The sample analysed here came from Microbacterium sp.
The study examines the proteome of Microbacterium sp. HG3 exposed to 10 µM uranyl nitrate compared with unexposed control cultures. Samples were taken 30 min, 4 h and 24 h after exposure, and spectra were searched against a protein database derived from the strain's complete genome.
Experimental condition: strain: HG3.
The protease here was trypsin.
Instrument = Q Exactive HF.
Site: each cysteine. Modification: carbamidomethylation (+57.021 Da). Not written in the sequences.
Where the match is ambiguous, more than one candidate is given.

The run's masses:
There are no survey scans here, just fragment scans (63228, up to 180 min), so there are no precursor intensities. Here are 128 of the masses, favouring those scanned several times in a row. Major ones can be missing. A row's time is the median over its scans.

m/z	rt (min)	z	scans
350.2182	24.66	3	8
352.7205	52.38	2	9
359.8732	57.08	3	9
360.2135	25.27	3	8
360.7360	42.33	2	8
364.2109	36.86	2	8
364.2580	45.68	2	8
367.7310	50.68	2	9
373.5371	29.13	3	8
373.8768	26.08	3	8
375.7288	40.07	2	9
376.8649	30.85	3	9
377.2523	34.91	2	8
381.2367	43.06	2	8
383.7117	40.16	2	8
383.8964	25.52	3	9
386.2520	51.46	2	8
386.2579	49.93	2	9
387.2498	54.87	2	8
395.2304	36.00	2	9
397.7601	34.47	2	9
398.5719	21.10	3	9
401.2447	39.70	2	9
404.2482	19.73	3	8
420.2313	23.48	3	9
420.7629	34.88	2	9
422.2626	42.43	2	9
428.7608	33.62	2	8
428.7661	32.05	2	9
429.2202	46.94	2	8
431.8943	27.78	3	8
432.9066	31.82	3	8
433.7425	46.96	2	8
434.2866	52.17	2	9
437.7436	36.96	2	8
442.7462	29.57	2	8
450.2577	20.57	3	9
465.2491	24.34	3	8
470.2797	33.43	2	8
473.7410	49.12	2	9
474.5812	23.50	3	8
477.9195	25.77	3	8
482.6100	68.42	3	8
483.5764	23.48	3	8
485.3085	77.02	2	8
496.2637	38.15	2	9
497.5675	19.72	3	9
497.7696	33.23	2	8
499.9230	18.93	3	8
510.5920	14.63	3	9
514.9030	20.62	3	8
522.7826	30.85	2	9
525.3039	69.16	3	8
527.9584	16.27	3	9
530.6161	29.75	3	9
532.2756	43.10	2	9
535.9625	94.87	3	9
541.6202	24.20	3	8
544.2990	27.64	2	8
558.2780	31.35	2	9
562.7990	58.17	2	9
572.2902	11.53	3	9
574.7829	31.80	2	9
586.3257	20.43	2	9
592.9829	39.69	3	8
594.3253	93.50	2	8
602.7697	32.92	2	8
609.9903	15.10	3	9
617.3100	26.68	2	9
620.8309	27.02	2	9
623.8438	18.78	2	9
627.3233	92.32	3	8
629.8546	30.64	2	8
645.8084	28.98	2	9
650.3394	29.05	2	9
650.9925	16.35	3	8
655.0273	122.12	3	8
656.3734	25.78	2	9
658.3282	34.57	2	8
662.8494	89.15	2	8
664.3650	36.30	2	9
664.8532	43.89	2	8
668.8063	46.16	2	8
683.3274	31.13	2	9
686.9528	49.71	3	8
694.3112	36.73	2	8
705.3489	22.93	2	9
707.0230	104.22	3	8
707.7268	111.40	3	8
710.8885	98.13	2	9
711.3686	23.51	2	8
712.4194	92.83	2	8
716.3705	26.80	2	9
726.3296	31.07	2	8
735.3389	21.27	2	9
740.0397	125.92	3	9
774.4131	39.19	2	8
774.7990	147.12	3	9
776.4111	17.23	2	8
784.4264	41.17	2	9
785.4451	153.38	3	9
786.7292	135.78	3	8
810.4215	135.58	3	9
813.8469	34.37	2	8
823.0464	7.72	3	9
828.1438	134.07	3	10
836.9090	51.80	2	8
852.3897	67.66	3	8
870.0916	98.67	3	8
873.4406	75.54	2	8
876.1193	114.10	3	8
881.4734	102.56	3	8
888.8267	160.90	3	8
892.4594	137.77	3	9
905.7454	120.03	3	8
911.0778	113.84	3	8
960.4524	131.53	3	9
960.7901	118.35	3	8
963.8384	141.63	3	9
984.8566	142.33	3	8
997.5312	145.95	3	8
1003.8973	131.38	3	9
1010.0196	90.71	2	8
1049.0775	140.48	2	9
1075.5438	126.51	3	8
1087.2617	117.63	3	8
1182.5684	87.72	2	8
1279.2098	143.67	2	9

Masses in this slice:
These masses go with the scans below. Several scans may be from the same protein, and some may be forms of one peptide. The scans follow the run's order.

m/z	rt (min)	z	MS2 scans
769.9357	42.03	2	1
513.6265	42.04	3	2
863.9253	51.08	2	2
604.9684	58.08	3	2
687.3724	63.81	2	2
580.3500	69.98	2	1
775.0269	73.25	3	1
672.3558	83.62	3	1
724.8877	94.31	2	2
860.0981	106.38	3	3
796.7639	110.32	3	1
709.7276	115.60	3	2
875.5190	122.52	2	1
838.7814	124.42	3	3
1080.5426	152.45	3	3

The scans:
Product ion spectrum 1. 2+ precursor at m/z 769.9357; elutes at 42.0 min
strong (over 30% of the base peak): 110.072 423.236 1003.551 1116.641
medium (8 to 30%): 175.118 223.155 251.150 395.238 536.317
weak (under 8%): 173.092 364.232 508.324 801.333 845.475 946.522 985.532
Marked peaks: 175.118: y(1) +R; 845.475: y(9); 946.522: y(10) +T; 1003.551: y(11) +G; 1116.641: y(12) +I; 173.092: b(2) +TA; 423.236: b(4) +LH; 536.317: b(5) +I; 985.532: y(11)-H2O; 395.238: a(4); 508.324: a(5); 223.155: int LH-CO; 251.150: int LH; 364.232: int LHI; 110.072: H immonium
Top candidate: TALHIGTGTGALAVTR
Conf.: probable
Other possibilities: none found

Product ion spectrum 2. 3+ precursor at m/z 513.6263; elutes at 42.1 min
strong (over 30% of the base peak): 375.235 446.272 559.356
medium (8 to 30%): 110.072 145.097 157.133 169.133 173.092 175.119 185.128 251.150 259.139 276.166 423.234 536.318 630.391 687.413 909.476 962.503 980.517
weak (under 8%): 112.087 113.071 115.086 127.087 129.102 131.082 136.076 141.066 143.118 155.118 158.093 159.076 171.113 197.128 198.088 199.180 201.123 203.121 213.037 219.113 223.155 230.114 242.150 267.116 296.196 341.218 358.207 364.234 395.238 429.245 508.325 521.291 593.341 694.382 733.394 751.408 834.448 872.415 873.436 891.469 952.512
Same neutral mass as scan 1, in a different charge state and at about the same time. Shared peaks include that scan's b(2), b(4), b(5) and y(1).
Marked peaks: 175.119: y(1) +R; 276.166: y(2) +T; 375.235: y(3) +V; 446.272: y(4) +A; 559.356: y(5) +L; 630.391: y(6) +A; 687.413: y(7) +G; 173.092: b(2) +TA; 423.234: b(4) +LH; 536.318: b(5) +I; 593.341: b(6) +G; 694.382: b(7) +T; 751.408: b(8) +G; 909.476: b(10) +TG; 980.517: b(11) +A; 158.093: y(1)-NH3; 259.139: y(2)-NH3; 358.207: y(3)-NH3; 429.245: y(4)-NH3; 733.394: b(8)-H2O; 834.448: b(9)-H2O; 891.469: b(10)-H2O; 962.503: b(11)-H2O; 145.097: a(2); 395.238: a(4); 508.325: a(5); 131.082: int GT-CO; 141.066: int GT-H2O; 143.118: int IG-CO; 157.133: int AL-CO; 159.076: int GT; 171.113: int IG; 185.128: int AL; 201.123: int VT; 223.155: int LH-CO; 230.114: int TGA; 242.150: int GAL; 251.150: int LH; 364.234: int LHI; 110.072: H immonium; 112.087: R-NH3 immonium
Top candidate: TALHIGTGTGALAVTR
Conf.: confident
Other possibilities: none found

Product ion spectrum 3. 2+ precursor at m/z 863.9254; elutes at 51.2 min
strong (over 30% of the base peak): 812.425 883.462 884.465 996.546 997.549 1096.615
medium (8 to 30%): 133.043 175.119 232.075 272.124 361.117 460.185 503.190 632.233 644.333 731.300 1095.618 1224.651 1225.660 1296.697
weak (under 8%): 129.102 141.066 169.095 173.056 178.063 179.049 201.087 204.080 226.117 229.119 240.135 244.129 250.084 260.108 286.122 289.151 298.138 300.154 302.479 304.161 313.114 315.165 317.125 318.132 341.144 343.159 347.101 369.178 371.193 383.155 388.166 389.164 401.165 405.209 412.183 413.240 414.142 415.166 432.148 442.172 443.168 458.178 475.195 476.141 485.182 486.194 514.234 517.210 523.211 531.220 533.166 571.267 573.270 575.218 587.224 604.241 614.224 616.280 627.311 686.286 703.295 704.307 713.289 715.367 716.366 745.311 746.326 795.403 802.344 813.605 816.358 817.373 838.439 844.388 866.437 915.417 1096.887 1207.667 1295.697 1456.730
Marked peaks: 175.119: y(1) +R; 304.161: y(2) +E; 405.209: y(3) +T; 644.333: y(6) +PAA; 715.367: y(7) +A; 812.425: y(8) +P; 883.462: y(9) +A; 996.546: y(10) +I; 1095.618: y(11) +V; 1224.651: y(12) +E; 1295.697: y(13) +A; 173.056: b(2) +DG; 272.124: b(3) +V; 432.148: b(4) +C; 503.190: b(5) +A; 632.233: b(6) +E; 731.300: b(7) +V; 844.388: b(8) +I; 915.417: b(9) +A; 627.311: y(6)-NH3; 795.403: y(8)-NH3; 866.437: y(9)-NH3; 414.142: b(4)-H2O; 485.182: b(5)-H2O; 614.224: b(6)-H2O; 713.289: b(7)-H2O; 244.129: a(3); 475.195: a(5); 604.241: a(6); 169.095: int AP; 201.087: int AE; 204.080: int CA-CO; 229.119: int EV; 232.075: int CA; 240.135: int APA; 260.108: int VC; 300.154: int AEV; 317.125: int GVC; 361.117: int CAE; 388.166: int GVCA; 413.240: int AEVI; 460.185: int VCAE; 133.043: C(cam) immonium; 884.465: y(9) iso1
Top candidate: DGVCAEVIAPAPAATER
Conf.: confident
Other possibilities: none found

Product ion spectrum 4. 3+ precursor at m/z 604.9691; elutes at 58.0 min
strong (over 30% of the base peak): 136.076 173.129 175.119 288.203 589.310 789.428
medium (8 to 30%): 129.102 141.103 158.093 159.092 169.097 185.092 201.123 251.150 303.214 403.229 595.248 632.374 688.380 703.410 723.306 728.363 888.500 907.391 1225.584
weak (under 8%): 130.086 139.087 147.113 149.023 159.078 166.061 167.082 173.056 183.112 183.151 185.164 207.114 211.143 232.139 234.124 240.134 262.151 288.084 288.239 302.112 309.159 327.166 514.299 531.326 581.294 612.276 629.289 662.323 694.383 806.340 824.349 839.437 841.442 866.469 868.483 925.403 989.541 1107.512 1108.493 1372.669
Marked peaks: 175.119: y(1) +R; 288.203: y(2) +L; 403.229: y(3) +D; 589.310: y(4) +W; 688.380: y(5) +V; 789.428: y(6) +T; 888.500: y(7) +V; 989.541: y(8) +T; 251.150: b(2) +LH; 595.248: b(5) +DND; 723.306: b(6) +Q; 824.349: b(7) +T; 925.403: b(8) +T; 158.093: y(1)-NH3; 806.340: b(7)-H2O; 907.391: b(8)-H2O; 1107.512: b(10)-H2O; 1108.493: b(10)-NH3; 173.129: int TV-CO; 183.112: int TV-H2O; 201.123: int TV; 302.112: int WD; 159.092: W immonium
Top candidate: LHDNDQTTVTVWDLR
Conf.: confident
Other possibilities: none found

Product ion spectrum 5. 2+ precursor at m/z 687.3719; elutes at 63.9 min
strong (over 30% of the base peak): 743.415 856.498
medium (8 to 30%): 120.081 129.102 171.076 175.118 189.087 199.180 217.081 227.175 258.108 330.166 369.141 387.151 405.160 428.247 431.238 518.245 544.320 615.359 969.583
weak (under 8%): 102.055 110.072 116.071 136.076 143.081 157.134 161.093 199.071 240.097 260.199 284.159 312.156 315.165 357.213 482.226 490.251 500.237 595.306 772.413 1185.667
Marked peaks: 175.118: y(1) +R; 431.238: y(5); 544.320: y(6) +L; 615.359: y(7) +A; 743.415: y(9) +GA; 856.498: y(10) +L; 969.583: y(11) +I; 1185.667: y(13) +SE; 189.087: b(2) +ST; 405.160: b(4) +SE; 518.245: b(5) +I; 171.076: b(2)-H2O; 258.108: b(3)-H2O; 387.151: b(4)-H2O; 500.237: b(5)-H2O; 161.093: a(2); 490.251: a(5); 143.081: int AA; 199.071: int SE-H2O; 199.180: int IL-CO; 217.081: int SE; 227.175: int IL; 312.156: int SEI-H2O; 330.166: int SEI; 102.055: E immonium
Top candidate: STSEILGAALGGAAR
Conf.: confident
Other possibilities: none found

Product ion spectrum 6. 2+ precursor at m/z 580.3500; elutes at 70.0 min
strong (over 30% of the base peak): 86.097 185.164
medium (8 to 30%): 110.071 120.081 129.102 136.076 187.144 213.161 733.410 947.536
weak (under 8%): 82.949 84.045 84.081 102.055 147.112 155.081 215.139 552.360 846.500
Marked peaks: 147.112: y(1) +K; 733.410: y(7); 846.500: y(8) +L; 947.536: y(9) +T; 213.161: b(2) +VL; 129.102: y(1)-H2O; 185.164: a(2); 187.144: int LT-CO; 215.139: int LT; 84.081: K-NH3 immonium; 86.097: L/I immonium
Top candidate: VLTLSDVTAIK
Conf.: probable
Other possibilities: none found

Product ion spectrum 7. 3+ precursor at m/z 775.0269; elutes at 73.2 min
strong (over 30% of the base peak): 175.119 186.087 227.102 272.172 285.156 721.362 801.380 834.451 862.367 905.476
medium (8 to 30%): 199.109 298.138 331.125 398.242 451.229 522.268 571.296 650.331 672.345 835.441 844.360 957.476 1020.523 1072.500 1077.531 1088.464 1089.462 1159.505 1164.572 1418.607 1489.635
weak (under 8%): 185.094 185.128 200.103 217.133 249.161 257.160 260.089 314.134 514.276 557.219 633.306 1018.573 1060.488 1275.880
Marked peaks: 175.119: y(1) +R; 451.229: y(3) +FE; 522.268: y(4) +A; 650.331: y(5) +Q; 721.362: y(6) +A; 834.451: y(7) +I; 905.476: y(8) +A; 1020.523: y(9) +D; 1077.531: y(10) +G; 1164.572: y(11) +S; 862.367: b(7); 1088.464: b(9) +PE; 1159.505: b(10) +A; 1418.607: b(13) +SGD; 1489.635: b(14) +A; 633.306: y(5)-NH3; 1060.488: y(10)-NH3; 844.360: b(7)-H2O; 185.094: int SP; 185.128: int AI; 199.109: int PE-CO; 200.103: int AQ; 227.102: int PE; 260.089: int SGD; 298.138: int PEA; 314.134: int SPE; 331.125: int ASGD; 557.219: int PEASGD; 1089.462: b(9) iso1
Top candidate: TRDTWDSPEASGDAIAQAFER
Conf.: confident
Other possibilities: none found

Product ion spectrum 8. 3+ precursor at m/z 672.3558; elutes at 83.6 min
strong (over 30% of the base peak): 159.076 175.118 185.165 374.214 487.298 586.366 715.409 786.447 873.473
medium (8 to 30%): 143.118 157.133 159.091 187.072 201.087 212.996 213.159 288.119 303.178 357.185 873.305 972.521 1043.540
Marked peaks: 175.118: y(1) +R; 303.178: y(2) +Q; 374.214: y(3) +A; 487.298: y(4) +I; 586.366: y(5) +V; 715.409: y(6) +E; 786.447: y(7) +A; 873.473: y(8) +S; 213.159: b(2) +VL; 357.185: y(3)-NH3; 185.165: a(2); 159.076: int SA; 187.072: int GE; 201.087: int EA; 288.119: int SAE; 159.091: W immonium
Top candidate: VLTWNTAGEAVSAEVIAQR
Conf.: confident
Other possibilities: none found

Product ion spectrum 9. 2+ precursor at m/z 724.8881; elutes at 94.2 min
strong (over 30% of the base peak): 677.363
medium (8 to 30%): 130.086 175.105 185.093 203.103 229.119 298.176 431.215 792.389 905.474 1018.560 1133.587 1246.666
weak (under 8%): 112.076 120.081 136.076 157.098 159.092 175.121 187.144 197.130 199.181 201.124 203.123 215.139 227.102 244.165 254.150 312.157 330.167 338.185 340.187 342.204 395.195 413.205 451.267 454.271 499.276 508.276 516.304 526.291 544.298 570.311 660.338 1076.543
Marked peaks: 175.121: y(1) +R; 338.185: y(2) +Y; 451.267: y(3) +L; 677.363: y(5) +PE; 792.389: y(6) +D; 905.474: y(7) +L; 1018.560: y(8) +L; 1133.587: y(9) +D; 1246.666: y(10) +L; 203.103: b(2) +TT; 431.215: b(4) +LD; 544.298: b(5) +L; 660.338: y(5)-NH3; 185.093: b(2)-H2O; 298.176: b(3)-H2O; 413.205: b(4)-H2O; 526.291: b(5)-H2O; 175.105: a(2); 516.304: a(5); 187.144: int TL-CO; 197.130: int TL-H2O; 201.124: int LD-CO; 215.139: int TL; 227.102: int PE; 229.119: int LD; 312.157: int TLD-H2O; 330.167: int TLD; 340.187: int PEL; 342.204: int LDL; 136.076: Y immonium
Top candidate: TTLDLLDPELYR
Conf.: confident
Other possibilities: none found

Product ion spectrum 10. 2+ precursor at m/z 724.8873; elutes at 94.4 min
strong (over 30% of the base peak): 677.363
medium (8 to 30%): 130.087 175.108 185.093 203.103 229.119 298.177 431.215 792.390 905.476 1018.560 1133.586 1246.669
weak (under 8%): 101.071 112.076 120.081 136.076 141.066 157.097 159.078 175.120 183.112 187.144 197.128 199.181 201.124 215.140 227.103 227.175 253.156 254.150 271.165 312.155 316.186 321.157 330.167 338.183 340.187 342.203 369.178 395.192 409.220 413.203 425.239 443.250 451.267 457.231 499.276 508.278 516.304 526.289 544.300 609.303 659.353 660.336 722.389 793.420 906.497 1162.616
The same precursor as scan 9 and at about the same time. Shared peaks include that scan's y(2), y(3), y(5), y(6), y(7), y(8), y(9) and y(10).
Marked peaks: 175.120: y(1) +R; 338.183: y(2) +Y; 451.267: y(3) +L; 677.363: y(5) +PE; 792.390: y(6) +D; 905.476: y(7) +L; 1018.560: y(8) +L; 1133.586: y(9) +D; 1246.669: y(10) +L; 203.103: b(2) +TT; 316.186: b(3) +L; 431.215: b(4) +D; 544.300: b(5) +L; 321.157: y(2)-NH3; 659.353: y(5)-H2O; 660.336: y(5)-NH3; 185.093: b(2)-H2O; 298.177: b(3)-H2O; 413.203: b(4)-H2O; 526.289: b(5)-H2O; 175.108: a(2); 516.304: a(5); 187.144: int TL-CO; 197.128: int TL-H2O; 199.181: int LL-CO; 201.124: int LD-CO; 215.140: int TL; 227.103: int PE; 227.175: int LL; 229.119: int LD; 312.155: int TLD-H2O; 330.167: int TLD; 340.187: int PEL; 342.203: int LDL; 443.250: int TLDL; 457.231: int DLLD; 136.076: Y immonium
Top candidate: TTLDLLDPELYR
Conf.: confident
Other possibilities: none found
Likely interfering peptide: YCQLDPYAGAQLALAEAYR, 3+, precursor 725.02. Ions: 409.220: y(3); 609.303: y(5); 722.389: y(6); 793.420: y(7)

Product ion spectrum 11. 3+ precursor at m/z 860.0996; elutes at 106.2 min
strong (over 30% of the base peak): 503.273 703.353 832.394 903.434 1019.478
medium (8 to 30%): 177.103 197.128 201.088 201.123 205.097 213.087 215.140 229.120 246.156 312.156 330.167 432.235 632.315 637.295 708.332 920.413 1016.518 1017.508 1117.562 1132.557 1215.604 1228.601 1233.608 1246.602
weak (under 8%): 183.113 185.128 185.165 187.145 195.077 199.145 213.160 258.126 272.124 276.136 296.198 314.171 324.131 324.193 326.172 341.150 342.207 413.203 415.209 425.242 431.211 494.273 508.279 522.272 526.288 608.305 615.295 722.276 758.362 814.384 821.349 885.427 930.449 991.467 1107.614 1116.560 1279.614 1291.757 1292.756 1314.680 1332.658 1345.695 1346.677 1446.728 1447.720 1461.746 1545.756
Marked peaks: 246.156: y(2) +AR; 432.235: y(3) +W; 503.273: y(4) +A; 632.315: y(5) +E; 703.353: y(6) +A; 832.394: y(7) +E; 903.434: y(8) +A; 1016.518: y(9) +L; 1117.562: y(10) +T; 1246.602: y(11) +E; 1446.728: y(13) +TV; 199.145: b(2) +VV; 314.171: b(3) +D; 522.272: b(5) +AH; 637.295: b(6) +D; 708.332: b(7) +A; 920.413: b(9) +PD; 1019.478: b(10) +V; 1132.557: b(11) +L; 1233.608: b(12) +T; 415.209: y(3)-NH3; 615.295: y(5)-NH3; 814.384: y(7)-H2O; 885.427: y(8)-H2O; 1228.601: y(11)-H2O; 1215.604: b(12)-H2O; 608.305: b(12)-H2O^2; 1314.680: b(13)-H2O; 494.273: a(5); 183.113: int TV-H2O; 185.128: int LA; 185.165: int VL-CO; 187.145: int LT-CO; 197.128: int LT-H2O; 201.088: int AE; 201.123: int TV; 213.087: int PD; 213.160: int VL; 215.140: int LT; 229.120: int VE; 258.126: int AW; 272.124: int AEA; 312.156: int PDV; 324.131: int DAH; 330.167: int TVE; 425.242: int PDVL; 431.211: int TVET; 526.288: int PDVLT; 1447.720: y(13) iso1
Top candidate: VVDAHDAPDVLTVETLAEAEAWAR
Conf.: confident
Other possibilities: none found

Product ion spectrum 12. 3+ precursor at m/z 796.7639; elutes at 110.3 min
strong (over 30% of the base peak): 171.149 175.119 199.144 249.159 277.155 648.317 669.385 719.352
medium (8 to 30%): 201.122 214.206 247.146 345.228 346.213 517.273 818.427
Marked peaks: 175.119: y(1) +R; 345.228: y(3) +AV; 517.273: y(5) +GD; 648.317: y(6) +M; 719.352: y(7) +A; 818.427: y(8) +V; 199.144: b(2) +VV; 346.213: b(3) +F; 171.149: a(2); 247.146: int VF
Top candidate: VVFATPRPILEEAFVAMGDAVR
Conf.: probable
Other possibilities: none found

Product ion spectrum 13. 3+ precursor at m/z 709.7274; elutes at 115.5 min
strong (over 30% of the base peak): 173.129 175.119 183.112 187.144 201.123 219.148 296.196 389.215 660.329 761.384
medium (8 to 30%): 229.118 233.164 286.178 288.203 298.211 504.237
Marked peaks: 175.119: y(1) +R; 389.215: y(3) +VD; 504.237: y(4) +D; 660.329: y(6) +GV; 761.384: y(7) +T; 201.123: b(2) +VT; 183.112: b(2)-H2O; 296.196: b(3)-H2O; 173.129: a(2); 229.118: int LD; 286.178: int TLA; 298.211: int LAL
Top candidate: VTLALLDRLEELTGVDVDR
Conf.: probable
Other possibilities: none found

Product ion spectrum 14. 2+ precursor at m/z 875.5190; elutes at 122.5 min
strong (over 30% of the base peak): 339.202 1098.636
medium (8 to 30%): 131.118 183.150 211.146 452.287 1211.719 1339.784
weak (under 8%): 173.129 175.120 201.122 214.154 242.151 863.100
Marked peaks: 175.120: y(1) +R; 1098.636: y(9); 1211.719: y(10) +L; 1339.784: y(11) +Q; 201.122: b(2) +SL; 173.129: a(2); 183.150: int LP-CO; 211.146: int LP; 214.154: int LQ-CO; 242.151: int LQ; 339.202: int PLQ; 452.287: int LPLQ
Top candidate: SLPLQLPENMLLLIR
Conf.: probable
Other possibilities: none found

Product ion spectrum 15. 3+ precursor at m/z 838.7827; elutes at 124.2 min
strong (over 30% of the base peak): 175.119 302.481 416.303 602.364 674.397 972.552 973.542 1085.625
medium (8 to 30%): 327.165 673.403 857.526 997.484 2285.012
Marked peaks: 175.119: y(1) +R; 416.303: y(3) +LK; 602.364: y(5) +AD; 673.403: y(6) +A; 857.526: y(8) +AL; 972.552: y(9) +D; 1085.625: y(10) +I; 327.165: b(4); 997.484: b(12)
Top candidate: TPGAAVEGLSGGMSTLIDALAADLKR
Conf.: probable
Other possibilities: none found

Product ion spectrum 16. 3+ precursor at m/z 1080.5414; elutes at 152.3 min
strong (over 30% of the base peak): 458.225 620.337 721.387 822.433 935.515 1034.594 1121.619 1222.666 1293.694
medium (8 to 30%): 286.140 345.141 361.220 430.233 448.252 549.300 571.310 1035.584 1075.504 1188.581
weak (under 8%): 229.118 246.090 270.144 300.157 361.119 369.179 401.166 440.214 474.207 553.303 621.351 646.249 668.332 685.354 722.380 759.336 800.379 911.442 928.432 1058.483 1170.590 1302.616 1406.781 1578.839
Marked peaks: 361.220: y(3) +SVR; 448.252: y(4) +S; 549.300: y(5) +T; 620.337: y(6) +A; 721.387: y(7) +T; 822.433: y(8) +T; 935.515: y(9) +I; 1034.594: y(10) +V; 1121.619: y(11) +S; 1222.666: y(12) +T; 1293.694: y(13) +A; 1406.781: y(14) +L; 1578.839: y(16) +GD; 345.141: b(4); 458.225: b(5) +I; 571.310: b(6) +L; 685.354: b(7) +N; 800.379: b(8) +D; 928.432: b(9) +Q; 1075.504: b(10) +F; 1188.581: b(11) +L; 440.214: b(5)-H2O; 553.303: b(6)-H2O; 668.332: b(7)-NH3; 1058.483: b(10)-NH3; 1170.590: b(11)-H2O; 430.233: a(5); 229.118: int DI; 246.090: int NM; 286.140: int DLG; 300.157: int ADI; 361.119: int NMD; 401.166: int DLGD
Top candidate: ASADILNDQFLNMDLGDLATSVITTATSSVR
Conf.: confident
Other possibilities: none found

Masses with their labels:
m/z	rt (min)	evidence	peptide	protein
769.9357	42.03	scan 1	TALHIGTGTGALAVTR	-
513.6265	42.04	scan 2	TALHIGTGTGALAVTR	-
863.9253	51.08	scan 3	DGVCAEVIAPAPAATER	-
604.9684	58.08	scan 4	LHDNDQTTVTVWDLR	-
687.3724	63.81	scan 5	STSEILGAALGGAAR	-
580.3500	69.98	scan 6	VLTLSDVTAIK	AarF/UbiB family protein (A0AAJ5VBQ2)
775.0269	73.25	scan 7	TRDTWDSPEASGDAIAQAFER	PAC2 family protein (A0AAD3X4P8)
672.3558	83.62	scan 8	VLTWNTAGEAVSAEVIAQR	-
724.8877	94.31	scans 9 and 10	TTLDLLDPELYR	-
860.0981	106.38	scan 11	VVDAHDAPDVLTVETLAEAEAWAR	-
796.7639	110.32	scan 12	VVFATPRPILEEAFVAMGDAVR	Aminotransferase class I/II-fold pyridoxal phosphate-dependent enzyme (A0ACD4B6Y2)
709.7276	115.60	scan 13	VTLALLDRLEELTGVDVDR	PAC2 family protein (A0AAD3X4P8)
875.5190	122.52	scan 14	SLPLQLPENMLLLIR	AarF/UbiB family protein (A0AAJ5VBQ2)
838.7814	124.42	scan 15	TPGAAVEGLSGGMSTLIDALAADLKR	-
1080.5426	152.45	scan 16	ASADILNDQFLNMDLGDLATSVITTATSSVR	-

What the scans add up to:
- Scans 6 and 14: 2 peptides of AarF/UbiB family protein (PWF71_01245, A0AAJ5VBQ2, Microbacterium maritypicum). These scans cover residues 247-257 and 416-430 of its 571 residues.
- Scans 7 and 13: 2 peptides of PAC2 family protein (F6W70_08125, A0AAD3X4P8, Microbacterium maritypicum). These scans cover residues 196-214 and 248-268 of its 282 residues.